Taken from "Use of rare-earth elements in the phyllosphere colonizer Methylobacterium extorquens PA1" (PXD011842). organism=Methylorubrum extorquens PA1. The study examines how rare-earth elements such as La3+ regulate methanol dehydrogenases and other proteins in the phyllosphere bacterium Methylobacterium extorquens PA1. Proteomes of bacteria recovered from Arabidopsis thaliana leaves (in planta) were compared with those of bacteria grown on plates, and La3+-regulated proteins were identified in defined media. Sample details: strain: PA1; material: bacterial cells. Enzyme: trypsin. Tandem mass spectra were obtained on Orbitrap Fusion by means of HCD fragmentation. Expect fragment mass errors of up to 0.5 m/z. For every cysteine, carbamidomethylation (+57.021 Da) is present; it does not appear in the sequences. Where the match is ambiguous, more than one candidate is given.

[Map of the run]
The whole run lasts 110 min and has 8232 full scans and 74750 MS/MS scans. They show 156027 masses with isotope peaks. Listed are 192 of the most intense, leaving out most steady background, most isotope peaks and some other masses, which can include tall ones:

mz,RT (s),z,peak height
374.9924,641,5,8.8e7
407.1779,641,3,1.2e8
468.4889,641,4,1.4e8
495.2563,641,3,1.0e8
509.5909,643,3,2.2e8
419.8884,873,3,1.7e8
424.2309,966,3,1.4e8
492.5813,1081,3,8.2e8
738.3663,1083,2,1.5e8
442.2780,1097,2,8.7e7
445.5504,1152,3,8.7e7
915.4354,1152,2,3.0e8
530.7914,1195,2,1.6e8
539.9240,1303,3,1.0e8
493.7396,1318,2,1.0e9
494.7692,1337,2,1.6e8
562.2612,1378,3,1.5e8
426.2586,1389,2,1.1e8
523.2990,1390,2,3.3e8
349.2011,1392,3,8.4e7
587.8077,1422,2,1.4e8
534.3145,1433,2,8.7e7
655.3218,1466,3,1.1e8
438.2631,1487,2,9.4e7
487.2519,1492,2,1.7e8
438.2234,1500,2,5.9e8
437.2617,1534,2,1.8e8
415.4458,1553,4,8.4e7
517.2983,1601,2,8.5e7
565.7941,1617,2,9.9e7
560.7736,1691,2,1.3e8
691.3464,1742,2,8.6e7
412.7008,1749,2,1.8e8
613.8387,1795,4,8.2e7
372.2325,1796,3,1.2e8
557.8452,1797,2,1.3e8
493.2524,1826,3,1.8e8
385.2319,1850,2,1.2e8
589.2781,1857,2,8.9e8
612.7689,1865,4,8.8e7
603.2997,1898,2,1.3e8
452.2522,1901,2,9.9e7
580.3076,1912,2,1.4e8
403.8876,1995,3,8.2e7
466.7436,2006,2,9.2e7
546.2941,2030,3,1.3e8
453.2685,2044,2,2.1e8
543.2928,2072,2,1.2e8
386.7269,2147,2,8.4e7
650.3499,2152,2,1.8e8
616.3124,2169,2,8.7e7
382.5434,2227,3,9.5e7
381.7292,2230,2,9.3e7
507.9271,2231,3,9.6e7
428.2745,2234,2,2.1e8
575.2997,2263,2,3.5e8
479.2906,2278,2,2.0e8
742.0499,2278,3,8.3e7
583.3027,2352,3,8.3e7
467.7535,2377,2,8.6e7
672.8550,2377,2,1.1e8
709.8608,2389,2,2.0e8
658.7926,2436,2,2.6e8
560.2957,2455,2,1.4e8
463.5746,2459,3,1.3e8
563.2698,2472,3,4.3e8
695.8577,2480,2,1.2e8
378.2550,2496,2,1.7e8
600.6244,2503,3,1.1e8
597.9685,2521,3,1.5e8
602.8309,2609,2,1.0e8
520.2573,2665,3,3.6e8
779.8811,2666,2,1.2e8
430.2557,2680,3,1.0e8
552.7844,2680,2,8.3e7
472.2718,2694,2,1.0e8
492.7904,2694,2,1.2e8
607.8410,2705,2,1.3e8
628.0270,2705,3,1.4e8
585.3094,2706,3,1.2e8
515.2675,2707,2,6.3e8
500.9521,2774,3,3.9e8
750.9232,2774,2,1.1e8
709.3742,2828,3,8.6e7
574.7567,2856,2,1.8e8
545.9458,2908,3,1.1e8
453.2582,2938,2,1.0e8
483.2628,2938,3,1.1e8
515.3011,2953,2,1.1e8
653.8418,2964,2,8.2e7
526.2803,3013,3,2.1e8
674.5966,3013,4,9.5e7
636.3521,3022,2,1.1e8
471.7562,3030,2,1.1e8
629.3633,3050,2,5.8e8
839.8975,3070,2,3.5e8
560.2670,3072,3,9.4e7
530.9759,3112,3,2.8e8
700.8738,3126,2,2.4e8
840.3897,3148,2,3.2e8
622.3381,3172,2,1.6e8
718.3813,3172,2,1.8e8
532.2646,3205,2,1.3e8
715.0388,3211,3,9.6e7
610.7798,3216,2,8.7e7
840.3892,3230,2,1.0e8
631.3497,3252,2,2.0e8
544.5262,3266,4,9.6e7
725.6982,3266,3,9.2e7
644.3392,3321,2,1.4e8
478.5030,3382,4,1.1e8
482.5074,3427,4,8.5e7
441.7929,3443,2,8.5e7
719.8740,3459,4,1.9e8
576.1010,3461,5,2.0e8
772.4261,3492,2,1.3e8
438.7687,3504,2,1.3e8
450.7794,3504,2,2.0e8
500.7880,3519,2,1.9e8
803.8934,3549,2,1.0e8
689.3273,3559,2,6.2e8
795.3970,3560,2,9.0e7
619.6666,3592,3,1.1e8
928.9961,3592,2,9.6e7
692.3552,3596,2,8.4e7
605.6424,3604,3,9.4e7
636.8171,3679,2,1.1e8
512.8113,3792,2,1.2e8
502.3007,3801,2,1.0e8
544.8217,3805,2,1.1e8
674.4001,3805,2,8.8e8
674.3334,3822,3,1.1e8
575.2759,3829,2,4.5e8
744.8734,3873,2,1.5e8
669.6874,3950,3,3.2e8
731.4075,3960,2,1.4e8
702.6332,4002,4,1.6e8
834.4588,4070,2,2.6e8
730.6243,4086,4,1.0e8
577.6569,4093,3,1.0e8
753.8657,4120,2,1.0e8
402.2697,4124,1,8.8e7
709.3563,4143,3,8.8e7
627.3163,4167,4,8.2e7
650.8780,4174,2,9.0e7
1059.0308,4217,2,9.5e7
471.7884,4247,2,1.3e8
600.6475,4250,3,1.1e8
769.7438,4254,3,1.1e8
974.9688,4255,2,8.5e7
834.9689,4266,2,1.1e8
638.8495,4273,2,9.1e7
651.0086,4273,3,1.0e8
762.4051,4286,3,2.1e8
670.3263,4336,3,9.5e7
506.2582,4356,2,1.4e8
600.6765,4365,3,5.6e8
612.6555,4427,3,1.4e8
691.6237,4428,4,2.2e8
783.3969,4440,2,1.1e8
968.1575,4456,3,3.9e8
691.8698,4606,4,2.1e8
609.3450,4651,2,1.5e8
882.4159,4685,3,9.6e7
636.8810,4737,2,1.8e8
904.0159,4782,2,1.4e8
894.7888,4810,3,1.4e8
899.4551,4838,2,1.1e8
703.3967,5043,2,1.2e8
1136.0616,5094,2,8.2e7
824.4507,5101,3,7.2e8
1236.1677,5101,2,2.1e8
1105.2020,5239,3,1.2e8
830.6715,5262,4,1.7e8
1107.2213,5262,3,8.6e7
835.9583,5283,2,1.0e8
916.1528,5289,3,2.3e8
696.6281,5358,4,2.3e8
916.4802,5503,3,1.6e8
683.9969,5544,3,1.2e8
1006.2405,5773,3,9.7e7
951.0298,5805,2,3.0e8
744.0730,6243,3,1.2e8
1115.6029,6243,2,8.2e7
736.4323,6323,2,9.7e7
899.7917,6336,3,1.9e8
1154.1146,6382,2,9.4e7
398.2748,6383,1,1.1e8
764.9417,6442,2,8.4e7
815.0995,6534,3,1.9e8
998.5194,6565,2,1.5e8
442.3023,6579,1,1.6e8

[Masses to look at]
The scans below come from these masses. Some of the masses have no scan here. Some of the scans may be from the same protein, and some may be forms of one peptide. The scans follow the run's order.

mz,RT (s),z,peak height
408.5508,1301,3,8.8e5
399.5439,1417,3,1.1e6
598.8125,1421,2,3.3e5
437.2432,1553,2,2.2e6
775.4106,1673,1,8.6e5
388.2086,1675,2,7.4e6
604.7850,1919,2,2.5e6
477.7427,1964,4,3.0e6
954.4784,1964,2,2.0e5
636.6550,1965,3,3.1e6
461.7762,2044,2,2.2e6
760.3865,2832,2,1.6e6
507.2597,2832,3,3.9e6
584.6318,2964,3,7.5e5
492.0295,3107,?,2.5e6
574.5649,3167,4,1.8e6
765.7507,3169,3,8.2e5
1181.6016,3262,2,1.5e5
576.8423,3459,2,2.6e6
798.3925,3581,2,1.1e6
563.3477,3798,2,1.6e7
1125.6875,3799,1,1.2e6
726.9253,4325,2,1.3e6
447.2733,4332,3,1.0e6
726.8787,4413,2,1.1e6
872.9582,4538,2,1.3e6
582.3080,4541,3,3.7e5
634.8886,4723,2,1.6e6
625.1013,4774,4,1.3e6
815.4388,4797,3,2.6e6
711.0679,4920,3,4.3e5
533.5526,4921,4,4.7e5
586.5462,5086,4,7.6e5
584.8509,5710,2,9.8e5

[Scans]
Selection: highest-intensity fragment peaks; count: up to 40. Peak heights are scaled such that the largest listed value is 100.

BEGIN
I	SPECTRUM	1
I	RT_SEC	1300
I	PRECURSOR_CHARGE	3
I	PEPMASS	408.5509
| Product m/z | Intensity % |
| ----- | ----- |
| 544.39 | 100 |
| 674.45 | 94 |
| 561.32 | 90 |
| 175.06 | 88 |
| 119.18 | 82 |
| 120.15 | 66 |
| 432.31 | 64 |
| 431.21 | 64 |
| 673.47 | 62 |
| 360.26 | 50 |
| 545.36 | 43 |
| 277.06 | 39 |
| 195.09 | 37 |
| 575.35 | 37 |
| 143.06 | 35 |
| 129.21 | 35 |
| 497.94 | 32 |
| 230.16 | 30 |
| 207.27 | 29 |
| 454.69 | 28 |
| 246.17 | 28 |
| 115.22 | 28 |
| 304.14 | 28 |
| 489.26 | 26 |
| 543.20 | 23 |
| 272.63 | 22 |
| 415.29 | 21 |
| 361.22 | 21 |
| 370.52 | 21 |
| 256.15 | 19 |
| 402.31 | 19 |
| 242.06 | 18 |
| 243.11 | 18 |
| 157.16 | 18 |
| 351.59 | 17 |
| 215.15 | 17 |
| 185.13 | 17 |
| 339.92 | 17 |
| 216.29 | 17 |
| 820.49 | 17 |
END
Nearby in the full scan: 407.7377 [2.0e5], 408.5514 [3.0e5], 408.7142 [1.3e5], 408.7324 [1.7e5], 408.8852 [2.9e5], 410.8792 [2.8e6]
Identified fragments: [(120.15, "imm. F"), (157.16, "y1-H2O"), (175.06, "y1"), (230.16, "b2"), (272.63, "y5++"), (360.26, "y3"), (431.21, "y4"), (454.69, "y8++"), (489.26, "y9-NH3++ or y9-H2O++"), (497.94, "y9++"), (544.39, "y5"), (545.36, "y5 M+1"), (673.47, "y6"), (820.49, "y7")]
Best hit: TQSSFELAGKR, 99%
From: Aspartate carbamoyltransferase catalytic subunit (pyrB, A9W737, Methylorubrum extorquens)

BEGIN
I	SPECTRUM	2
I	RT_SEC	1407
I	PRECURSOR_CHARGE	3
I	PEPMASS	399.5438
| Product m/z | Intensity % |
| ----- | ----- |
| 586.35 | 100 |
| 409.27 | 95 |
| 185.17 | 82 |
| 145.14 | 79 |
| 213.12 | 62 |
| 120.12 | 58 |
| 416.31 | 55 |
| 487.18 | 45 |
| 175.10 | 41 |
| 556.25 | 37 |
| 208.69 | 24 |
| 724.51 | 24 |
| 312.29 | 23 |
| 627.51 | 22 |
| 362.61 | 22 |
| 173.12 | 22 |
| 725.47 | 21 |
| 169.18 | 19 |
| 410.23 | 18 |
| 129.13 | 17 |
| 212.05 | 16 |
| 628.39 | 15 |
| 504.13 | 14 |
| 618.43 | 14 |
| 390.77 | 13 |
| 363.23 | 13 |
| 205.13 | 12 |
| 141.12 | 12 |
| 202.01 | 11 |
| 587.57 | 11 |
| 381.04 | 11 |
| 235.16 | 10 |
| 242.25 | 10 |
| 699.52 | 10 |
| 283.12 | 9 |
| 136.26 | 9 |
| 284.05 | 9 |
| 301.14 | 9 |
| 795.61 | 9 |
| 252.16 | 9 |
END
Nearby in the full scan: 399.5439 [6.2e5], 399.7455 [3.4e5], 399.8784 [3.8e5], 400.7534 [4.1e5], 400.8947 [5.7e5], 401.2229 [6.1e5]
Identified fragments: [(120.12, "imm. F"), (145.14, "a2"), (173.12, "b2"), (175.10, "y1"), (205.13, "y3++"), (283.12, "b3-H2O"), (301.14, "b3"), (312.29, "y2"), (362.61, "y6++"), (409.27, "y3"), (410.23, "y3 M+1"), (556.25, "y4"), (627.51, "y5"), (724.51, "y6"), (795.61, "y7")]
Best hit: TAQTAPAFPHR, 99%
From: Aspartate carbamoyltransferase catalytic subunit (pyrB, A9W737, Methylorubrum extorquens)

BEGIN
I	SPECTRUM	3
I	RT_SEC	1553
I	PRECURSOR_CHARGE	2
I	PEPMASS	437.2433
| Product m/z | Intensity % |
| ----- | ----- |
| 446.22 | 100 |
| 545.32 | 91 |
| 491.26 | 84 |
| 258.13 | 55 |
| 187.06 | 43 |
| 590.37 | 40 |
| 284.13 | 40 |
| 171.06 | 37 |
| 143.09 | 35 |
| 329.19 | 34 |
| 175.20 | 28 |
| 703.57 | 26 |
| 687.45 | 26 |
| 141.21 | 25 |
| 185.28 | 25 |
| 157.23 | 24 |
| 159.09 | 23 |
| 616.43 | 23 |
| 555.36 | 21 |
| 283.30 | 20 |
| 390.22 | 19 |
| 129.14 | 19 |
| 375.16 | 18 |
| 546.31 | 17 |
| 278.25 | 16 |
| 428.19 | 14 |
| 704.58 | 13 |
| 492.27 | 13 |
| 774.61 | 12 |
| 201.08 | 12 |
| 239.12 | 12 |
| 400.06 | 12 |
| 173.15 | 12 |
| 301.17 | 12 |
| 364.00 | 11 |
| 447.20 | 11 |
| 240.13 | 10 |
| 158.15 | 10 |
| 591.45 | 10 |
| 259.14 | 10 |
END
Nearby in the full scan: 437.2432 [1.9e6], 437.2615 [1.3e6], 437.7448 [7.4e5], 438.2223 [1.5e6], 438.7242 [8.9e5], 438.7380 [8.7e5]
Identified fragments: [(159.09, "a2"), (175.20, "y1"), (187.06, "b2"), (258.13, "b3"), (301.17, "a4"), (329.19, "b4"), (375.16, "y3"), (428.19, "b5"), (446.22, "y4"), (447.20, "y4 M+1"), (545.32, "y5"), (546.31, "y5 M+1"), (616.43, "y6"), (687.45, "y7")]
Best hit: ADAAVALSR, 99%
From: Aspartate carbamoyltransferase catalytic subunit (pyrB, A9W737, Methylorubrum extorquens)

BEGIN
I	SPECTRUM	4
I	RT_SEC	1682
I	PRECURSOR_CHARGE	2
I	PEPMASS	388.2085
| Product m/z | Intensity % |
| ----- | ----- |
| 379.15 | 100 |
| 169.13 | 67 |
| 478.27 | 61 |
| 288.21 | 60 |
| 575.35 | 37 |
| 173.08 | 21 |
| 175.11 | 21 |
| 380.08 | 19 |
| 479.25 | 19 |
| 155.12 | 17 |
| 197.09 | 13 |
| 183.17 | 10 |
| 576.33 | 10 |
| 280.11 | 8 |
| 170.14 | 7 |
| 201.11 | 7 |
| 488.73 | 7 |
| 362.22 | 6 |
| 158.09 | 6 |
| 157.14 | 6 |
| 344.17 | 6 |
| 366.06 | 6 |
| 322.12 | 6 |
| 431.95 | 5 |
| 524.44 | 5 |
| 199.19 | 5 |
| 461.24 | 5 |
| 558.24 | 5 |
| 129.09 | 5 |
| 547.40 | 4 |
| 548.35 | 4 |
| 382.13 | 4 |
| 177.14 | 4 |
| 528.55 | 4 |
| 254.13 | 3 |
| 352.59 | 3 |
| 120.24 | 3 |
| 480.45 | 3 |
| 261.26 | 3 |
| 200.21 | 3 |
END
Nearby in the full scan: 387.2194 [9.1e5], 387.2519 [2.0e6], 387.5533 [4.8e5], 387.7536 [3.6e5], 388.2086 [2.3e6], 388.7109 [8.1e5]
Identified fragments: [(157.14, "y1-H2O"), (158.09, "y1-NH3"), (173.08, "a2"), (175.11, "y1"), (183.17, "b2-H2O"), (201.11, "b2"), (280.11, "b3-H2O"), (288.21, "y5++"), (322.12, "y2"), (362.22, "y3-NH3"), (461.24, "y4-NH3"), (478.27, "y4"), (479.25, "y4 M+1"), (575.35, "y5"), (576.33, "y5 M+1")]
Best hit: EAPVGFR, 99%
From: OsmC family protein (BK022_15310, A0A1S1NZ19, Methylorubrum extorquens)

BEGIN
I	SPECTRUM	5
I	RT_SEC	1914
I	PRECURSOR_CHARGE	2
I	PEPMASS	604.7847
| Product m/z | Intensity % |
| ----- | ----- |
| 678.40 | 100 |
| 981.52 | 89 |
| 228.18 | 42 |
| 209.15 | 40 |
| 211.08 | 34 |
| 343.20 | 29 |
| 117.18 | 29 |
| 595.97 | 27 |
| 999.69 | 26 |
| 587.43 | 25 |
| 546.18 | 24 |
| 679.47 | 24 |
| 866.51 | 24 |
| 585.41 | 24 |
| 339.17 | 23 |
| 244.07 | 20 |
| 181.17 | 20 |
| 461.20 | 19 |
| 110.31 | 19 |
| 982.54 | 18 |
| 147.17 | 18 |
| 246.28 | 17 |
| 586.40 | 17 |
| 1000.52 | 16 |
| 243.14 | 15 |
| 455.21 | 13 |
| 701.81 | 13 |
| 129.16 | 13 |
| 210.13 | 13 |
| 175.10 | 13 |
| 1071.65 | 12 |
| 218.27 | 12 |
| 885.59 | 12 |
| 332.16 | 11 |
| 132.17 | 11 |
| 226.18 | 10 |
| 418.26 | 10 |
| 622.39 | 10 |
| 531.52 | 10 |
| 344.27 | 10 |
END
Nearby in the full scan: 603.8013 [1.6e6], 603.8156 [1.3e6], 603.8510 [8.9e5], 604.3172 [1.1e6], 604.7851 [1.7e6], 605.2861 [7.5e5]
Identified fragments: [(129.16, "y1-H2O"), (147.17, "y1"), (211.08, "b2-NH3"), (218.27, "y2"), (228.18, "b2"), (343.20, "b3"), (418.26, "y4"), (595.97, "p-H2O++"), (678.40, "y6"), (679.47, "y6 M+1"), (866.51, "y8"), (981.52, "y9"), (982.54, "y9 M+1")]
Best hit: VQDGMPYAEAK, 99%
From: Large-conductance mechanosensitive channel (mscL, A9W5W6, Methylorubrum extorquens)

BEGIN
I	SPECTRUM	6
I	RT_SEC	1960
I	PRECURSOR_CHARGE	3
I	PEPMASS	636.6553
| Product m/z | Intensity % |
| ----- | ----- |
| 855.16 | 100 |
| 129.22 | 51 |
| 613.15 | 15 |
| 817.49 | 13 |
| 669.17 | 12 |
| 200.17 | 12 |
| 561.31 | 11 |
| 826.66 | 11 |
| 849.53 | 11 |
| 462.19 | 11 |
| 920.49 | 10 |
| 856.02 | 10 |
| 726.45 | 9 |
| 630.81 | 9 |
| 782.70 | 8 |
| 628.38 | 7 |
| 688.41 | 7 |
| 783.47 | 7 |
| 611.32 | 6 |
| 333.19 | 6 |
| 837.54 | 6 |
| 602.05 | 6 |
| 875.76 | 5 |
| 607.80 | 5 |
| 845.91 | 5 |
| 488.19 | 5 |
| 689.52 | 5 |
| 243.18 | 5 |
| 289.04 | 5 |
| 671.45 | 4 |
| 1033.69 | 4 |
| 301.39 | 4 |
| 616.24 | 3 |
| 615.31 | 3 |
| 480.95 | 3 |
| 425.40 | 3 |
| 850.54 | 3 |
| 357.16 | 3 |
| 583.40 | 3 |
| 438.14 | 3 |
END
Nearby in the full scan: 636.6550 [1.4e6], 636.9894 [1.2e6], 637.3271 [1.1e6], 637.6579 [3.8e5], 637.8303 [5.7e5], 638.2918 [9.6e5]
Identified fragments: [(129.22, "b3++"), (200.17, "b2"), (333.19, "y3"), (425.40, "y7++"), (438.14, "b9++"), (462.19, "y4"), (561.31, "y5"), (611.32, "y11++"), (613.15, "y17+++"), (630.81, "p-H2O+++"), (669.17, "y12++"), (671.45, "y6-H2O"), (726.45, "y13++"), (782.70, "y14++"), (817.49, "y15-H2O++"), (826.66, "y15++"), (845.91, "y16-H2O++"), (849.53, "y7"), (850.54, "y7 M+1"), (855.16, "y16++"), (920.49, "y8"), (1033.69, "y9")]
Best hit: AKGSLDDTSIACKVETGR, 99%
From: OsmC family protein (BK022_15310, A0A1S1NZ19, Methylorubrum extorquens)

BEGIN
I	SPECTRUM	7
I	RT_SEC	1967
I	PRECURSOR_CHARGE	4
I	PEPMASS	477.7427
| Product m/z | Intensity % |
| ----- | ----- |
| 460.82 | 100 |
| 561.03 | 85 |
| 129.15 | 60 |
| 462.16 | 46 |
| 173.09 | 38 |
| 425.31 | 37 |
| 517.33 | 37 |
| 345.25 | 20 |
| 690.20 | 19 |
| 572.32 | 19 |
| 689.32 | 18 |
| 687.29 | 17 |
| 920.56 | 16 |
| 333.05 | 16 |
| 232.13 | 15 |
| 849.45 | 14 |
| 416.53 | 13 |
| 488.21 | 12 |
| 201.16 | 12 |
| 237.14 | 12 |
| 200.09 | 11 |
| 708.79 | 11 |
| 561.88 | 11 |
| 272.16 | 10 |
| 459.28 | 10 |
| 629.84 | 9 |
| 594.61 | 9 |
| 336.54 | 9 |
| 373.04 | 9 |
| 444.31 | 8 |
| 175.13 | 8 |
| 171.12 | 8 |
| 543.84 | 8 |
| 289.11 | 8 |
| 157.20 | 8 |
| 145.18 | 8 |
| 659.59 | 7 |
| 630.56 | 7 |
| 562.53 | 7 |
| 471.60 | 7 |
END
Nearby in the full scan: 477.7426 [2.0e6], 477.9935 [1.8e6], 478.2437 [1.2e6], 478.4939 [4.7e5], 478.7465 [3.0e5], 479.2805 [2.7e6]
Same neutral mass as scan 6, in a different charge state and at about the same time. Shared peaks include that scan's b2, b3++, y3, y4, y7, y7++ and y8.
Identified fragments: [(129.15, "b3++"), (157.20, "y1-H2O"), (173.09, "b4++"), (175.13, "y1"), (200.09, "b2"), (232.13, "y2"), (333.05, "y3"), (345.25, "y6++ or y9+++"), (425.31, "y7++"), (460.82, "y8++"), (462.16, "y4"), (517.33, "y9++"), (561.03, "y10++"), (572.32, "b6"), (687.29, "b7"), (689.32, "y6"), (849.45, "y7"), (920.56, "y8")]
Best hit: AKGSLDDTSIACKVETGR, 99%
From: OsmC family protein (BK022_15310, A0A1S1NZ19, Methylorubrum extorquens)

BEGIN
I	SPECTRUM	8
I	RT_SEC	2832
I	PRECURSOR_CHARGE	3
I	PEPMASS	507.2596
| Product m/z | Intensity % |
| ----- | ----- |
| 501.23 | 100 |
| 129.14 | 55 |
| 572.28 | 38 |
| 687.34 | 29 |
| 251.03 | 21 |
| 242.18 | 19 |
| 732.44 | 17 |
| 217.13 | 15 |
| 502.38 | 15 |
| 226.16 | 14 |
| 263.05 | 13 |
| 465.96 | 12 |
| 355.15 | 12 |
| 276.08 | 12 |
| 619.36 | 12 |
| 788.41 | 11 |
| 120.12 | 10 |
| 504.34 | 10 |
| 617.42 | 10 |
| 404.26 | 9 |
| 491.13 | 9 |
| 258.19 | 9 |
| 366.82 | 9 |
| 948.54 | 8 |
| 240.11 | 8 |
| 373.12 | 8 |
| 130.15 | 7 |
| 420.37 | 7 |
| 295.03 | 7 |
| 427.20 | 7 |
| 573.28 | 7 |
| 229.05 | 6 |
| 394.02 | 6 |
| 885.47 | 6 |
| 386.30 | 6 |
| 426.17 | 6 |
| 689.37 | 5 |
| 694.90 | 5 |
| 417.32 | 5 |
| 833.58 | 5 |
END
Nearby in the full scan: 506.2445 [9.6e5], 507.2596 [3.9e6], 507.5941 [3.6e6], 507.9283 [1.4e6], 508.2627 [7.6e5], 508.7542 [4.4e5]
Identified fragments: [(120.12, "imm. F"), (129.14, "y1-H2O"), (242.18, "b2"), (258.19, "y2-H2O"), (276.08, "y2"), (366.82, "b6++"), (404.26, "y3"), (417.32, "b7++"), (465.96, "b8-H2O++"), (501.23, "y4"), (502.38, "y4 M+1"), (504.34, "b4"), (572.28, "y5"), (573.28, "y5 M+1"), (617.42, "b5"), (687.34, "y6 or b12++"), (694.90, "y12-H2O++"), (732.44, "b6"), (788.41, "y7"), (833.58, "b7"), (885.47, "y8-H2O"), (948.54, "b8")]
Best hit: LKFDLDTDAPQEK, 99%
From: OsmC family protein (BK022_15310, A0A1S1NZ19, Methylorubrum extorquens)

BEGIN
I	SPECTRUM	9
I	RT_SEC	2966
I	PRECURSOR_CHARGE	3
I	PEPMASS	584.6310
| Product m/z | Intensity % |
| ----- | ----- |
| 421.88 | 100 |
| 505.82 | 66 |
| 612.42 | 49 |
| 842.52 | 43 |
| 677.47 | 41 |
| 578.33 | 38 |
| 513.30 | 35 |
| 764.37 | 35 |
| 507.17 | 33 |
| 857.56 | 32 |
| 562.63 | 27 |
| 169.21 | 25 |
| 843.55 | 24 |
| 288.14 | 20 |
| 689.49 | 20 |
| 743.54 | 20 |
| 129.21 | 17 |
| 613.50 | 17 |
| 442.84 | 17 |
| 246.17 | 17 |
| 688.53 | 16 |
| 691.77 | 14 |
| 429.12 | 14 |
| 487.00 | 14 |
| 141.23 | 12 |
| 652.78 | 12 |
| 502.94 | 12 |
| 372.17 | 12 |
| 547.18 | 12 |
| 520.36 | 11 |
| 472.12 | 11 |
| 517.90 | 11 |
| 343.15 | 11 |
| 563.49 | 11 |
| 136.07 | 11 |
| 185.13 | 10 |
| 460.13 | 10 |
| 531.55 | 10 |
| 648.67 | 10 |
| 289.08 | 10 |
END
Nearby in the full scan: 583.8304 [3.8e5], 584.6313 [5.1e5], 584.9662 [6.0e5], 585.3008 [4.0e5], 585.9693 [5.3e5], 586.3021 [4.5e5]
Identified fragments: [(129.21, "a1 or y1-H2O"), (246.17, "y2"), (372.17, "b7++"), (429.12, "b8++"), (507.17, "y5"), (513.30, "b5"), (578.33, "y6"), (612.42, "b6"), (613.50, "b6 M+1"), (677.47, "y7"), (743.54, "b7"), (764.37, "y8"), (857.56, "b8")]
Best hit: RLGADVMNMSVASSSVK, 99%
From: Aspartate carbamoyltransferase catalytic subunit (pyrB, A9W737, Methylorubrum extorquens)

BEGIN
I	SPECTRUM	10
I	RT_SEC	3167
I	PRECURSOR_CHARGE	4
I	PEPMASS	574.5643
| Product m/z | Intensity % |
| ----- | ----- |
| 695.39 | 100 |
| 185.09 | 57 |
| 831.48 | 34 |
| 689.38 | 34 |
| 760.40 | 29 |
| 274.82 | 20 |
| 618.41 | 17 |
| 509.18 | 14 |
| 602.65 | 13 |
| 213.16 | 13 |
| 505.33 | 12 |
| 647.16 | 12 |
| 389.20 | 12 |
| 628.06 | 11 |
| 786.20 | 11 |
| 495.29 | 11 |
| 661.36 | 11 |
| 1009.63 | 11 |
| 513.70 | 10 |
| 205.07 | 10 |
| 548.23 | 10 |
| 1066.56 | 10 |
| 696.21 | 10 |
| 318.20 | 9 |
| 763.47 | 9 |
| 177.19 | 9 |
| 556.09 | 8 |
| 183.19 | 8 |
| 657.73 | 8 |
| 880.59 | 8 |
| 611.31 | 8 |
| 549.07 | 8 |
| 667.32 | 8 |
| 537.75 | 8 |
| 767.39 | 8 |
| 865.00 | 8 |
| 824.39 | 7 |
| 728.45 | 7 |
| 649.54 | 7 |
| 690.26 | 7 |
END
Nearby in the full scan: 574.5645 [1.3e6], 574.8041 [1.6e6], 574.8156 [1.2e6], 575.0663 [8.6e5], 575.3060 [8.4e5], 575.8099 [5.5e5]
Identified fragments: [(185.09, "a2"), (213.16, "b2"), (274.82, "y4++"), (505.33, "y8++"), (537.75, "b11-H2O++"), (548.23, "y4"), (602.65, "y10++"), (649.54, "y5"), (689.38, "y19-H2O+++ or y19-NH3+++"), (695.39, "y19+++"), (763.47, "y6"), (767.39, "b15++"), (786.20, "y14++"), (824.39, "b16++"), (1009.63, "y8"), (1066.56, "y9")]
Best hit: LVLAGRDPAAQHGFVNTPIYR, 99%
From: Cystathionine beta-lyase (metC, A0A2N9AKC2, Methylorubrum extorquens)

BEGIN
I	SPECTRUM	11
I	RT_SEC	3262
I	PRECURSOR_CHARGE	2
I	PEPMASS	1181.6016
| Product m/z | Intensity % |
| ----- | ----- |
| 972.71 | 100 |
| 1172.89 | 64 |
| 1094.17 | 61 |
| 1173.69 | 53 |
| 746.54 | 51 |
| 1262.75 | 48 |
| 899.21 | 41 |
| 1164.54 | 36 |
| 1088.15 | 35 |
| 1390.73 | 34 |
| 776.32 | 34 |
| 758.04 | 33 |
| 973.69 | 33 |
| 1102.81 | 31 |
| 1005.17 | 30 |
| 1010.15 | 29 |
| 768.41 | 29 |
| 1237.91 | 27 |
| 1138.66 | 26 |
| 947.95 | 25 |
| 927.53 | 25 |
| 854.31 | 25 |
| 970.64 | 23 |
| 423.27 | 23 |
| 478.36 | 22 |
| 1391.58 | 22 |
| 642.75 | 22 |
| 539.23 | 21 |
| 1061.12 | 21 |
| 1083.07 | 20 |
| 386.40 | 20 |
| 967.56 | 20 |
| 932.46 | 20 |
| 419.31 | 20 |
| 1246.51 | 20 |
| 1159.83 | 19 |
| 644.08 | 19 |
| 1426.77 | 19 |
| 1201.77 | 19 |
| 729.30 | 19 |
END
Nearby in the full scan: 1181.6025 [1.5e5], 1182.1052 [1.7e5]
Identified fragments: [(423.27, "b3"), (746.54, "y7"), (970.64, "y17++"), (972.71, "y9"), (973.69, "y9 M+1"), (1172.89, "p-H2O++"), (1237.91, "y11"), (1262.75, "b10"), (1390.73, "b11"), (1391.58, "b11 M+1")]
Best hit: YCVVFQTLNHKPELSVNASR, 90%
From: OsmC family protein (BK022_15310, A0A1S1NZ19, Methylorubrum extorquens)

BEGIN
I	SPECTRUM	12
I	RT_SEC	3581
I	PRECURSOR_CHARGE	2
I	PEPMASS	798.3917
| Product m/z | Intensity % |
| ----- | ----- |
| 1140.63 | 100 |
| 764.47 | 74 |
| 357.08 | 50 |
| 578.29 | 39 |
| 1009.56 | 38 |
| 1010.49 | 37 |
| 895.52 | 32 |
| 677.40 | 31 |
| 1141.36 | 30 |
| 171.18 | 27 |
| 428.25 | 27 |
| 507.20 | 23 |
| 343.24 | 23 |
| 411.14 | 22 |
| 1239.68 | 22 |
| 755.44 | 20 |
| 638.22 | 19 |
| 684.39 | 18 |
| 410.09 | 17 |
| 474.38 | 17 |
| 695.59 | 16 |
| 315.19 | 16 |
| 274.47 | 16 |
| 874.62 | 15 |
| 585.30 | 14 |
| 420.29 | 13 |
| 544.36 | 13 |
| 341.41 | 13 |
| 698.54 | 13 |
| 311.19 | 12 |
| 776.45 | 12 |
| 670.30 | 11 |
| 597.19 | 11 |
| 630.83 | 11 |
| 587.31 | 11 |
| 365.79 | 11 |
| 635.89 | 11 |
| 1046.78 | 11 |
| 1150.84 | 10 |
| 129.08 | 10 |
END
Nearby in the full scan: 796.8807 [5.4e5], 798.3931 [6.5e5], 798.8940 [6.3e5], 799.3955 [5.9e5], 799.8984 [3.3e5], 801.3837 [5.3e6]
Against scan 9, the neutral mass is about 156.10 Da lighter. The peaks in common include that scan's y5, y6, y7 and y8. Shifted by that mass: scan 9's b5 to 357.08 (b4 here), b7 to 587.31 (b6 here).
Identified fragments: [(129.08, "y1-H2O"), (171.18, "b2"), (315.19, "y3-H2O"), (357.08, "b4"), (420.29, "y4"), (428.25, "a5"), (507.20, "y5"), (578.29, "y6"), (587.31, "b6"), (677.40, "y7"), (684.39, "b7-NH3"), (764.47, "y8"), (895.52, "y9"), (1009.56, "y10"), (1140.63, "y11"), (1239.68, "y12")]
Best hit: LGADVMNMSVASSSVK, 99%
From: Aspartate carbamoyltransferase catalytic subunit (pyrB, A9W737, Methylorubrum extorquens)

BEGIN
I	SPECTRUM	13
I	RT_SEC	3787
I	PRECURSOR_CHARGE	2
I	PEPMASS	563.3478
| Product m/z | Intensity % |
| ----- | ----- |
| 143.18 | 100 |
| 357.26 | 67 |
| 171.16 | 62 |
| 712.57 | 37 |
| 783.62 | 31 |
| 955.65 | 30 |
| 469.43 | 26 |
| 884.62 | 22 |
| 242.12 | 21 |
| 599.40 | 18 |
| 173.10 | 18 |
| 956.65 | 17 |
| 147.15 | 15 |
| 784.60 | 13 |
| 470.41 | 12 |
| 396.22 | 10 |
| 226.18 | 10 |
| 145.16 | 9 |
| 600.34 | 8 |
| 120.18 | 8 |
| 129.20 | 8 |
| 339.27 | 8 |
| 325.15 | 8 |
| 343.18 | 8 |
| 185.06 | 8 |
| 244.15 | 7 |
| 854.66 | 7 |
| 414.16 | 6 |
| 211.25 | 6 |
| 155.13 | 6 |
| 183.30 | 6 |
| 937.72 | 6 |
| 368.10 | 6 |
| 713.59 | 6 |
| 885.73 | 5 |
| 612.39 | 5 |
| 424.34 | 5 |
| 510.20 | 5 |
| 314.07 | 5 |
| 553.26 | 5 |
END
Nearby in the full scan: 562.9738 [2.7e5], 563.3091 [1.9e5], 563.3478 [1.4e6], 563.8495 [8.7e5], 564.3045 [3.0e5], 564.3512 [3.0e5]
Identified fragments: [(129.20, "y1-H2O"), (143.18, "a2"), (147.15, "y1"), (171.16, "b2"), (242.12, "b3"), (325.15, "b4-H2O"), (339.27, "y3-H2O"), (343.18, "b4"), (357.26, "y3"), (396.22, "b5-H2O"), (414.16, "b5"), (469.43, "y9-H2O++"), (470.41, "y4"), (599.40, "y5"), (600.34, "y5 M+1"), (712.57, "y6"), (713.59, "y6 M+1"), (783.62, "y7"), (784.60, "y7 M+1"), (884.62, "y8"), (885.73, "y8 M+1"), (937.72, "y9-H2O"), (955.65, "y9"), (956.65, "y9 M+1")]
Best hit: AVATALEIPLK, 99%
From: OsmC family protein (BK022_15310, A0A1S1NZ19, Methylorubrum extorquens)

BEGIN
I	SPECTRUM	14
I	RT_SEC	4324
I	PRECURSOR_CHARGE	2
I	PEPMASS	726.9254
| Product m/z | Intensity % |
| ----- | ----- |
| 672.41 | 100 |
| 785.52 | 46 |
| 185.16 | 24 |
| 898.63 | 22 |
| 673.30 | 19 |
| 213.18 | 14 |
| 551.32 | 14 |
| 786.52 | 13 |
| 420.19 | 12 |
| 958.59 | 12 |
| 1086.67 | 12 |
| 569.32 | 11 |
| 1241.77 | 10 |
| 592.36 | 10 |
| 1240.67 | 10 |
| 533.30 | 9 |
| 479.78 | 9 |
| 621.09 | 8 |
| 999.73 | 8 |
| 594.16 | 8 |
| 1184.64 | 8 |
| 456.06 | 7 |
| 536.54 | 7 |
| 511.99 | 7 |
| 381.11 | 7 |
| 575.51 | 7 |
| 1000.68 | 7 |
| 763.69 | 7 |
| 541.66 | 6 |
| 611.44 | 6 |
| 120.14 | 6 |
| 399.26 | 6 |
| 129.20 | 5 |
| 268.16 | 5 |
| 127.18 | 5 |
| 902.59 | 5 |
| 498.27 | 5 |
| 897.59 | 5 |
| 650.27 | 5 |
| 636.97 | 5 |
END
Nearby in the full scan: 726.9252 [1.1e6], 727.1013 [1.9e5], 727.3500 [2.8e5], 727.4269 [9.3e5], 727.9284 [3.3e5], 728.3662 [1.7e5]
Identified fragments: [(185.16, "a2"), (213.18, "b2"), (399.26, "y3-H2O"), (575.51, "y5"), (592.36, "y11++"), (621.09, "y12++"), (672.41, "y6"), (673.30, "y6 M+1"), (785.52, "y7"), (786.52, "y7 M+1"), (898.63, "y8"), (999.73, "y9"), (1086.67, "y10"), (1240.67, "y12")]
Best hit: VIGPSTLLPTGIER, 99%
From: Aspartate carbamoyltransferase catalytic subunit (pyrB, A9W737, Methylorubrum extorquens)

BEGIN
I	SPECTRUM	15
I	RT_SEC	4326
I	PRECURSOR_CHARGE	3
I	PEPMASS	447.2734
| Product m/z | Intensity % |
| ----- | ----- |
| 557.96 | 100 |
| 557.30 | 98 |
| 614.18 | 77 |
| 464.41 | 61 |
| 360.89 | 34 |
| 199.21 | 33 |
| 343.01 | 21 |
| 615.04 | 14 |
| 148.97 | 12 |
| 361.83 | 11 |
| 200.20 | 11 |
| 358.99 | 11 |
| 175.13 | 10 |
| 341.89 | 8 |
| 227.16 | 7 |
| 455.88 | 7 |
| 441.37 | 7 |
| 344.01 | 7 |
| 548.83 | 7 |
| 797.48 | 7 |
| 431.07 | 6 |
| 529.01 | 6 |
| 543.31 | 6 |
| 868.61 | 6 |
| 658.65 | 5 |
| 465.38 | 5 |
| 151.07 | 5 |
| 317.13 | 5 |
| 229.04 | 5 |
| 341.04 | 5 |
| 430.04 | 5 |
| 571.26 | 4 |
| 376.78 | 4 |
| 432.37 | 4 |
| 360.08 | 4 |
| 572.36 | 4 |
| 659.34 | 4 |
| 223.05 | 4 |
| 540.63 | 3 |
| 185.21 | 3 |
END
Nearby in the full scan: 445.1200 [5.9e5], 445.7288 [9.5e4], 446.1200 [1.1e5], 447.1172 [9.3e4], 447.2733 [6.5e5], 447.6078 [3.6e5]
Identified fragments: [(175.13, "y1"), (199.21, "a2"), (227.16, "b2"), (317.13, "y3"), (341.89, "b6++"), (464.41, "y8++"), (529.01, "y9++"), (543.31, "y5"), (557.30, "y10++"), (614.18, "y11++"), (797.48, "b7")]
Best hit: LLGEIRDLLAAR, 99%
From: Large-conductance mechanosensitive channel (mscL, A9W5W6, Methylorubrum extorquens)

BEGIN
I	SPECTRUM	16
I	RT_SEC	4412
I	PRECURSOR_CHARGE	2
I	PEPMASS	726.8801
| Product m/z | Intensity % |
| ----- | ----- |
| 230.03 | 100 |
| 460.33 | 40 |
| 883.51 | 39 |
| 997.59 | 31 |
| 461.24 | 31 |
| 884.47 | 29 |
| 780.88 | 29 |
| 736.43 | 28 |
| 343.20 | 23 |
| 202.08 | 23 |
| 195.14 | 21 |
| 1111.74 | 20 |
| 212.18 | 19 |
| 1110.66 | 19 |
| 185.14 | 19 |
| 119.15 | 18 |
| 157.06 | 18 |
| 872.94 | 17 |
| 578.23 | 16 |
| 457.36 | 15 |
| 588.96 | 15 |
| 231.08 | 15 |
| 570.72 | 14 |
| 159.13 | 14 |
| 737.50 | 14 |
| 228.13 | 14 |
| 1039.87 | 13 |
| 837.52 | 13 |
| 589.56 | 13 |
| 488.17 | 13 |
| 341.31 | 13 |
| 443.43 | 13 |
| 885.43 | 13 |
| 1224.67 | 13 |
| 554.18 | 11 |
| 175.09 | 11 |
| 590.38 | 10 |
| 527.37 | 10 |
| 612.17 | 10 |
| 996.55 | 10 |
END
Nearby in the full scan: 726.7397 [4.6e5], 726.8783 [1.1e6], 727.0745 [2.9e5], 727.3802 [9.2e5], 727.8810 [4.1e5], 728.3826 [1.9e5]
Identified fragments: [(157.06, "y1-H2O"), (175.09, "y1"), (202.08, "a2"), (212.18, "b2-H2O"), (230.03, "b2"), (343.20, "b3"), (443.43, "y4-NH3"), (457.36, "b4"), (460.33, "y4"), (589.56, "y5"), (736.43, "y6"), (737.50, "y6 M+1"), (883.51, "y7"), (996.55, "y8"), (1110.66, "y9")]
Best hit: TQINLFFEPSTR, 99%
From: Aspartate carbamoyltransferase catalytic subunit (pyrB, A9W737, Methylorubrum extorquens)

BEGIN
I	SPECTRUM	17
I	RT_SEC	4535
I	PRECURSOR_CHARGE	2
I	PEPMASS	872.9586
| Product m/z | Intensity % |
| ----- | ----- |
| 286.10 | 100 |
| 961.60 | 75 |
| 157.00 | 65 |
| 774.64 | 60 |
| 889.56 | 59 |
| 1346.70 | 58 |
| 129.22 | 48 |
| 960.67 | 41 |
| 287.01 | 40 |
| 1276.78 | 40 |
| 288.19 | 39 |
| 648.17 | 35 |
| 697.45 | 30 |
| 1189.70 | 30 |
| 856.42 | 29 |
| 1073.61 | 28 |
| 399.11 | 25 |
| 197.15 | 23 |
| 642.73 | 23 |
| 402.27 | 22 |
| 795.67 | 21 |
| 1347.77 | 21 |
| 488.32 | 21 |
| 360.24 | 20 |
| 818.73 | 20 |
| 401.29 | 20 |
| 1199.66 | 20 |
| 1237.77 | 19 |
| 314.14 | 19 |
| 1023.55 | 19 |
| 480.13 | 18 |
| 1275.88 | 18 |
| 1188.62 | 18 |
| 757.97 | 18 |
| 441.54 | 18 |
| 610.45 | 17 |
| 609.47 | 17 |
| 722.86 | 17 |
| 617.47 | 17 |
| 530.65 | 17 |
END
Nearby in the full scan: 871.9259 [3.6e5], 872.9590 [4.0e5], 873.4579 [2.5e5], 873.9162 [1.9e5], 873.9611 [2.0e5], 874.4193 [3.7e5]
Identified fragments: [(129.22, "a2"), (157.00, "b2"), (286.10, "b3"), (399.11, "b4"), (401.29, "y3"), (488.32, "y4"), (774.64, "y7"), (856.42, "b9"), (889.56, "y8"), (960.67, "y9"), (1073.61, "y10"), (1188.62, "y11"), (1346.70, "y13"), (1347.77, "y13 M+1")]
Best hit: GVEIASDIADGTQSLIR, 99%
From: Aspartate carbamoyltransferase catalytic subunit (pyrB, A9W737, Methylorubrum extorquens)

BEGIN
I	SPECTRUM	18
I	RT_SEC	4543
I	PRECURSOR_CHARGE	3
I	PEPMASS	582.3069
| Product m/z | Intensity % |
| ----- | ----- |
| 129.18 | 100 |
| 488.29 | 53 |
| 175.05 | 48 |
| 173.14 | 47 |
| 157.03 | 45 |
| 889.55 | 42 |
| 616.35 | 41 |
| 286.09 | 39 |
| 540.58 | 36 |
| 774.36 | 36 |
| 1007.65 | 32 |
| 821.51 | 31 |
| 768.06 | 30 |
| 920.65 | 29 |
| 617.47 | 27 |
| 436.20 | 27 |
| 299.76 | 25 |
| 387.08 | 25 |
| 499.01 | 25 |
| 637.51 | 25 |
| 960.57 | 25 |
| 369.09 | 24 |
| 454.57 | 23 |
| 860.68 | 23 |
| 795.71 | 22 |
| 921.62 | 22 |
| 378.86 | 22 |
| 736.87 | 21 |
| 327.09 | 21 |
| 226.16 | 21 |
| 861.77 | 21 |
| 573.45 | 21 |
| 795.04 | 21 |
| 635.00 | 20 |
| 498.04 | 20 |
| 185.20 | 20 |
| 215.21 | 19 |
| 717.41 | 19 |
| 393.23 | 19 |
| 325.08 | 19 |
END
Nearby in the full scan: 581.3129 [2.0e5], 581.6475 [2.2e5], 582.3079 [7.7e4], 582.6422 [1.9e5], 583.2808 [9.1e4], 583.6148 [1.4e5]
The same neutral mass as scan 17, at another charge and at about the same time. Recurring here: scan 17's b2, b3, y4, y7, y8 and y9.
Identified fragments: [(129.18, "a2"), (157.03, "b2"), (175.05, "y1"), (286.09, "b3"), (393.23, "b8++"), (436.20, "y8-H2O++"), (488.29, "y4"), (616.35, "y5"), (717.41, "y6"), (774.36, "y7"), (795.04, "y15++"), (889.55, "y8"), (960.57, "y9")]
Best hit: GVEIASDIADGTQSLIR, 99%
From: Aspartate carbamoyltransferase catalytic subunit (pyrB, A9W737, Methylorubrum extorquens)

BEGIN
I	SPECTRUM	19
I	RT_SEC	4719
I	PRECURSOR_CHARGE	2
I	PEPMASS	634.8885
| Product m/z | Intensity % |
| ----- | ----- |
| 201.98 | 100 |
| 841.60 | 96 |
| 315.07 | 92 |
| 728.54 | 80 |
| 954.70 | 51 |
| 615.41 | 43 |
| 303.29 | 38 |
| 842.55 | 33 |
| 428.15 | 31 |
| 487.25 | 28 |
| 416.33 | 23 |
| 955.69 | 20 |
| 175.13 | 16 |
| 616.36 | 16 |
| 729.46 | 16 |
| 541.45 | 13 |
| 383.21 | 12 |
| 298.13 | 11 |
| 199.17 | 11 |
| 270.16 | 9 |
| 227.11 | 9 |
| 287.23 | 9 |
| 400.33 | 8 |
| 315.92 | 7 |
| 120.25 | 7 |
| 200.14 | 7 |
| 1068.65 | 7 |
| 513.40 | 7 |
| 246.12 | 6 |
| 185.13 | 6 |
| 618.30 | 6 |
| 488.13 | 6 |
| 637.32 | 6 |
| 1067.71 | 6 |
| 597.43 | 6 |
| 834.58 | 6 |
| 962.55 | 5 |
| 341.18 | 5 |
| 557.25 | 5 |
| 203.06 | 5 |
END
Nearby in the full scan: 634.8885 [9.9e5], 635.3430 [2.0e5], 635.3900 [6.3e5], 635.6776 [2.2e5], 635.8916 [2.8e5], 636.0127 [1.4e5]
Identified fragments: [(175.13, "y1"), (185.13, "b2-NH3"), (201.98, "b2"), (246.12, "y2"), (287.23, "a3"), (298.13, "b3-NH3"), (303.29, "y3"), (315.07, "b3"), (400.33, "a4"), (416.33, "y4"), (428.15, "b4"), (487.25, "y5"), (488.13, "y5 M+1"), (513.40, "a5"), (541.45, "b5"), (597.43, "y6-H2O"), (615.41, "y6"), (616.36, "y6 M+1"), (637.32, "b6-NH3"), (728.54, "y7"), (729.46, "y7 M+1"), (841.60, "y8"), (842.55, "y8 M+1"), (954.70, "y9"), (955.69, "y9 M+1"), (1067.71, "y10")]
Best hit: SNIILLQALGAR, 99%
From: Aspartate carbamoyltransferase catalytic subunit (pyrB, A9W737, Methylorubrum extorquens)

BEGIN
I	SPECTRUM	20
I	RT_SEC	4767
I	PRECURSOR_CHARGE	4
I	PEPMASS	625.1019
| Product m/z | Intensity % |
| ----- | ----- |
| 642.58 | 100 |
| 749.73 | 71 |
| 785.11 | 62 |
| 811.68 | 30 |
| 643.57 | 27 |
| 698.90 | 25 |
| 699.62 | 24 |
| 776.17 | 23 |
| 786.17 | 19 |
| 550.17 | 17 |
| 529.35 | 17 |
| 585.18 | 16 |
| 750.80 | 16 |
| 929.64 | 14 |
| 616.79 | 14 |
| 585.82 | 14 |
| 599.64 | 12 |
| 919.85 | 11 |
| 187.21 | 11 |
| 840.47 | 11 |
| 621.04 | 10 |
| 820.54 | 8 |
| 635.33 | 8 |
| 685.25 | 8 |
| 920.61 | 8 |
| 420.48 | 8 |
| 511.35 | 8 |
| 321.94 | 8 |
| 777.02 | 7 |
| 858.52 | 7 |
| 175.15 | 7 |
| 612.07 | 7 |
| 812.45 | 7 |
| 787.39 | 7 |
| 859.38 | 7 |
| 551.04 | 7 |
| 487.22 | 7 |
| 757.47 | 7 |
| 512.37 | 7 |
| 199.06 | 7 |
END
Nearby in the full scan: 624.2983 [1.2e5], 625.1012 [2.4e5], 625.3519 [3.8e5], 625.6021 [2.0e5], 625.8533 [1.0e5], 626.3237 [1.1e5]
Identified fragments: [(175.15, "y1"), (187.21, "y3++"), (321.94, "b6++"), (511.35, "b5-H2O"), (529.35, "b5"), (550.17, "y9++"), (585.82, "y10++"), (599.64, "y5"), (621.04, "p-H2O++++"), (642.58, "b6 or y11++"), (698.90, "y12++"), (749.73, "y13++"), (757.47, "b7"), (776.17, "y14-H2O++"), (785.11, "y14++"), (811.68, "y7"), (820.54, "y15++"), (840.47, "b8-H2O"), (858.52, "b8"), (919.85, "y17-H2O++"), (929.64, "b9")]
Best hit: KGETLIDTAATLNAMRPDIIVVR, 99%
From: Aspartate carbamoyltransferase catalytic subunit (pyrB, A9W737, Methylorubrum extorquens)

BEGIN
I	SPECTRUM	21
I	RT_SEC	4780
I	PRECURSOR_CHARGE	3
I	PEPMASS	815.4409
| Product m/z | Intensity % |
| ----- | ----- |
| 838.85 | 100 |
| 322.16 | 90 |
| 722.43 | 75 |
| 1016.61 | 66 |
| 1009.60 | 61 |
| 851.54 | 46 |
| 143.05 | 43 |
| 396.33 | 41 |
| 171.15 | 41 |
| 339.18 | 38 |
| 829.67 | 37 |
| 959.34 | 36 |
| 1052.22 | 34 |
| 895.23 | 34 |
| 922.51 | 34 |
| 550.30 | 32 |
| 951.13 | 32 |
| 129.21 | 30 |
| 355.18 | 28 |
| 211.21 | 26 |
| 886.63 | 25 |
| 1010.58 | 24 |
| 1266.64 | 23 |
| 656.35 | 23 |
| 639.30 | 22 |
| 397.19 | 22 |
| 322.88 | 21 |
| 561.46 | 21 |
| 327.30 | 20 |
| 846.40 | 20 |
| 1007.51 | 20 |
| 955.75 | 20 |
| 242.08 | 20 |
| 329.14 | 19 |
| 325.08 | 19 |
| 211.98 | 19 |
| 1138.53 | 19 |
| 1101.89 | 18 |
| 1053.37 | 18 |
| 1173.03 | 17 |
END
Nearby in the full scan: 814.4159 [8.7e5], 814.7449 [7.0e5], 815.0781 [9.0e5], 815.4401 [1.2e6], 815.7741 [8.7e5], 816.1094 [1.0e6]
Identified fragments: [(143.05, "a2"), (171.15, "b2"), (242.08, "b3"), (322.16, "y2"), (396.33, "b5-H2O"), (550.30, "y4"), (656.35, "b7"), (722.43, "y6"), (838.85, "y16++"), (851.54, "y7"), (895.23, "y17++"), (922.51, "y8"), (959.34, "y18++"), (1009.60, "y9"), (1010.58, "y9 M+1"), (1101.89, "y21++"), (1266.64, "y12")]
Best hit: AVATALEIPLKAGTVSAEGDLDFR, 99%
From: OsmC family protein (BK022_15310, A0A1S1NZ19, Methylorubrum extorquens)

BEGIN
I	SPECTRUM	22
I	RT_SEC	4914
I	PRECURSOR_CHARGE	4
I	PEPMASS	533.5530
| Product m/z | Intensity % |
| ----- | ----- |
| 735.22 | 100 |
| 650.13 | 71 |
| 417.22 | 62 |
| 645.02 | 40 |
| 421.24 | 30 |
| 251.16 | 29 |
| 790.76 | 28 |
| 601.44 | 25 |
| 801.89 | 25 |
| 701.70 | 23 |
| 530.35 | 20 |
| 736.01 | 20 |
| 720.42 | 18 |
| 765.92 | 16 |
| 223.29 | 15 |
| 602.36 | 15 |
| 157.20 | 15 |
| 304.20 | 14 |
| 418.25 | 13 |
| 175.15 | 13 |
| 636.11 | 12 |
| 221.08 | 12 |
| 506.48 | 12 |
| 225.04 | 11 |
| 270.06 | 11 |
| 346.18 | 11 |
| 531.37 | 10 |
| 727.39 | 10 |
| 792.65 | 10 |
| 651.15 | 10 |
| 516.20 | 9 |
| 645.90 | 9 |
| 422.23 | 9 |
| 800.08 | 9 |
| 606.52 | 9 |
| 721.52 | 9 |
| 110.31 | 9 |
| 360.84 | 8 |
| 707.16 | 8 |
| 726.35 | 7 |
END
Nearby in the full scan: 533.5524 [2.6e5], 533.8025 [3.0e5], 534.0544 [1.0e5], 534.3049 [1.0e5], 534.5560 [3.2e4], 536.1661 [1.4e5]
Identified fragments: [(175.15, "y1"), (251.16, "b2"), (304.20, "y2"), (346.18, "b3-H2O"), (360.84, "b7++"), (417.22, "y3"), (418.25, "y3 M+1"), (421.24, "b4"), (422.23, "b4 M+1"), (530.35, "y4"), (601.44, "y5"), (606.52, "y10++"), (636.11, "b12-H2O++"), (645.02, "b12++"), (650.13, "y11++"), (701.70, "b13++"), (720.42, "b7"), (721.52, "b7 M+1"), (735.22, "y13++"), (765.92, "b14++"), (792.65, "b15-H2O++")]
Best hit: HLLGIEGLSRPDIEALLER, 99%
From: Aspartate carbamoyltransferase catalytic subunit (pyrB, A9W737, Methylorubrum extorquens)

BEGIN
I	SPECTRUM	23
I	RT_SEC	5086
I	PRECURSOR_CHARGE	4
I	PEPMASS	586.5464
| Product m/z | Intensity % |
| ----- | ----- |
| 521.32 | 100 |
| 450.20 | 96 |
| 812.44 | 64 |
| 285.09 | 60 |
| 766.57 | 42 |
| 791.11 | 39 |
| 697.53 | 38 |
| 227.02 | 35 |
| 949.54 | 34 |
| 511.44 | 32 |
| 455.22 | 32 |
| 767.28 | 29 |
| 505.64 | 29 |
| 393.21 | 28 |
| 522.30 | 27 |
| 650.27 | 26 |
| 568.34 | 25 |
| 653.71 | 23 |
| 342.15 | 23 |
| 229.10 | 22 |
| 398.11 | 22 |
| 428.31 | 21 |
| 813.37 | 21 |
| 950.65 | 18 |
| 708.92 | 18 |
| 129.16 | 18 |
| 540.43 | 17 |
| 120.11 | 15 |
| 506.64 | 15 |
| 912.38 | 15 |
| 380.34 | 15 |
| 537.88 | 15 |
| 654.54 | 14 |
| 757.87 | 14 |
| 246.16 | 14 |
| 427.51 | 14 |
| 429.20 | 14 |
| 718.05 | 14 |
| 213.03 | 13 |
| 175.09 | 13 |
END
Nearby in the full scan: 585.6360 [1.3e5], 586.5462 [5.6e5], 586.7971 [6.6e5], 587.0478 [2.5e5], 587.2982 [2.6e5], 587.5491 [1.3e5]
Identified fragments: [(120.11, "imm. F"), (175.09, "y1"), (229.10, "y2-NH3"), (246.16, "y2"), (285.09, "b2"), (393.21, "y3"), (398.11, "b3"), (450.20, "y4"), (455.22, "b4"), (511.44, "y14+++"), (521.32, "y5"), (522.30, "y5 M+1"), (568.34, "b5"), (650.27, "y6"), (653.71, "y12++"), (697.53, "b6 or b12++"), (708.92, "y13-H2O++"), (718.05, "y13++"), (766.57, "y14++"), (791.11, "b14++"), (812.44, "b7"), (813.37, "b7 M+1"), (912.38, "b16++"), (949.54, "y9"), (950.65, "y9 M+1")]
Best hit: FHIGLEDPEDLKADLEAGFAR, 99%
From: Cystathionine beta-lyase (metC, A0A2N9AKC2, Methylorubrum extorquens)

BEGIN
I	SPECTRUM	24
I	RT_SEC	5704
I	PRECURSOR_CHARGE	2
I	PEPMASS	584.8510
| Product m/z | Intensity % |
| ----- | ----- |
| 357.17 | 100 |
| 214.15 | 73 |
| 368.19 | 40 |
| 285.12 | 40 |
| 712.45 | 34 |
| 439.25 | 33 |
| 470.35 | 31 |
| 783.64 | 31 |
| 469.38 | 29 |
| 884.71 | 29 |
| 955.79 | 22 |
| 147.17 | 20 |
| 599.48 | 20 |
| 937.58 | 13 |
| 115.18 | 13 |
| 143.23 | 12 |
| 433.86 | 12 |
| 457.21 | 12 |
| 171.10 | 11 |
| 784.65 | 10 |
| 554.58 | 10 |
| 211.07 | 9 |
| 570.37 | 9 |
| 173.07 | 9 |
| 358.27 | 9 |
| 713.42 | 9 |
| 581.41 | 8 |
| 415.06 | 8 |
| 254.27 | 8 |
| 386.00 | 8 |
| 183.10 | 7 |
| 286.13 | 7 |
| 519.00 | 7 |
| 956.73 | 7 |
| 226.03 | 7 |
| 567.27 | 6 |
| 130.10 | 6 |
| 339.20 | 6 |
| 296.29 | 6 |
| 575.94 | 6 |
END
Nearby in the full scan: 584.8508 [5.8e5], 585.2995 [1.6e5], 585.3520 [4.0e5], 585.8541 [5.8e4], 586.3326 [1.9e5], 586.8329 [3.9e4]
Against scan 13, this peptide measures about 43.01 Da heavier. Shared peaks include scan 13's y1, y3, y4, y5, y6, y7, y8 and y9. Shifted by that mass: that scan's b2 to 214.15, b3 to 285.12, b4 to 386.00, b5 to 457.21.
Identified fragments: [(115.18, "b1"), (130.10, "y1-NH3"), (147.17, "y1"), (214.15, "b2"), (285.12, "b3"), (339.20, "y3-H2O"), (357.17, "y3"), (368.19, "b4-H2O"), (386.00, "b4"), (433.86, "y8-H2O++"), (439.25, "b5-H2O"), (457.21, "b5"), (469.38, "y9-H2O++"), (470.35, "y4"), (519.00, "y10-H2O++"), (570.37, "b6"), (575.94, "p-H2O++"), (581.41, "y5-H2O"), (599.48, "y5"), (712.45, "y6"), (713.42, "y6 M+1"), (783.64, "y7"), (784.65, "y7 M+1"), (884.71, "y8"), (937.58, "y9-H2O"), (955.79, "y9"), (956.73, "y9 M+1")]
Best hit: (+43.01)-AVATALEIPLK, 90%
From: OsmC family protein (BK022_15310, A0A1S1NZ19, Methylorubrum extorquens)

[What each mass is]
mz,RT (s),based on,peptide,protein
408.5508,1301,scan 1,TQSSFELAGKR,pyrB
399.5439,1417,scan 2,TAQTAPAFPHR,pyrB
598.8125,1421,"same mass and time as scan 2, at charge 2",TAQTAPAFPHR,pyrB
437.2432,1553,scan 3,ADAAVALSR,pyrB
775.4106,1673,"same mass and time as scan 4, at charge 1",EAPVGFR,OsmC family protein (A0A1S1NZ19)
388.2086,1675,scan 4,EAPVGFR,OsmC family protein (A0A1S1NZ19)
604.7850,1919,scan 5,VQDGMPYAEAK,mscL
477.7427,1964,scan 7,AKGSLDDTSIACKVETGR,OsmC family protein (A0A1S1NZ19)
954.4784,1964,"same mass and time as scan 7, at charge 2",AKGSLDDTSIACKVETGR,OsmC family protein (A0A1S1NZ19)
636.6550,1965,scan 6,AKGSLDDTSIACKVETGR,OsmC family protein (A0A1S1NZ19)
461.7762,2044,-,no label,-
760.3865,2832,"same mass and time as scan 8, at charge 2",LKFDLDTDAPQEK,OsmC family protein (A0A1S1NZ19)
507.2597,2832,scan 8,LKFDLDTDAPQEK,OsmC family protein (A0A1S1NZ19)
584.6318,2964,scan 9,RLGADVMNMSVASSSVK,pyrB
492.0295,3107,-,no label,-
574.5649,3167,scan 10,LVLAGRDPAAQHGFVNTPIYR,metC
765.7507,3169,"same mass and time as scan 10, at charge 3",LVLAGRDPAAQHGFVNTPIYR,metC
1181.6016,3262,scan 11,YCVVFQTLNHKPELSVNASR,OsmC family protein (A0A1S1NZ19)
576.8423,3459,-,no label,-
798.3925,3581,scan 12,LGADVMNMSVASSSVK,pyrB
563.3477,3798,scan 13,AVATALEIPLK,OsmC family protein (A0A1S1NZ19)
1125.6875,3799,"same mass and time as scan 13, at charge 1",AVATALEIPLK,OsmC family protein (A0A1S1NZ19)
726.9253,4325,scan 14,VIGPSTLLPTGIER,pyrB
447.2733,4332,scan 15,LLGEIRDLLAAR,mscL
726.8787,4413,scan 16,TQINLFFEPSTR,pyrB
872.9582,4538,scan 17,GVEIASDIADGTQSLIR,pyrB
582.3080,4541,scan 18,GVEIASDIADGTQSLIR,pyrB
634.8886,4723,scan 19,SNIILLQALGAR,pyrB
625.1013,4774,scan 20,KGETLIDTAATLNAMRPDIIVVR,pyrB
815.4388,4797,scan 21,AVATALEIPLKAGTVSAEGDLDFR,OsmC family protein (A0A1S1NZ19)
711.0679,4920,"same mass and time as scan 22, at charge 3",HLLGIEGLSRPDIEALLER,pyrB
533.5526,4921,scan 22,HLLGIEGLSRPDIEALLER,pyrB
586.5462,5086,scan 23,FHIGLEDPEDLKADLEAGFAR,metC
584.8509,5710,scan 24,(+43.01)-AVATALEIPLK,OsmC family protein (A0A1S1NZ19)

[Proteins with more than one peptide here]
- Scans 1, 2, 3, 9, 12, 14, 16, 17, 18, 19, 20 and 22: 11 peptides of Aspartate carbamoyltransferase catalytic subunit (pyrB, A9W737, Methylorubrum extorquens). These scans cover residues 2-40, 53-114, 179-190, 193-206 and 275-291 of its 315 residues.
- Scans 4, 6, 7, 8, 11, 13, 21 and 24: 6 peptides of OsmC family protein (BK022_15310, A0A1S1NZ19, Methylorubrum extorquens). These scans cover residues 30-47, 85-108, 116-122, 126-138 and 149-168 of its 169 residues.
- Scans 5 and 15: 2 peptides of Large-conductance mechanosensitive channel (mscL, A9W5W6, Methylorubrum extorquens). These scans cover residues 63-73 and 128-139 of its 141 residues.
- Scans 10 and 23: 2 peptides of Cystathionine beta-lyase (metC, A0A2N9AKC2, Methylorubrum extorquens). These scans cover residues 18-38 and 370-390 of its 395 residues.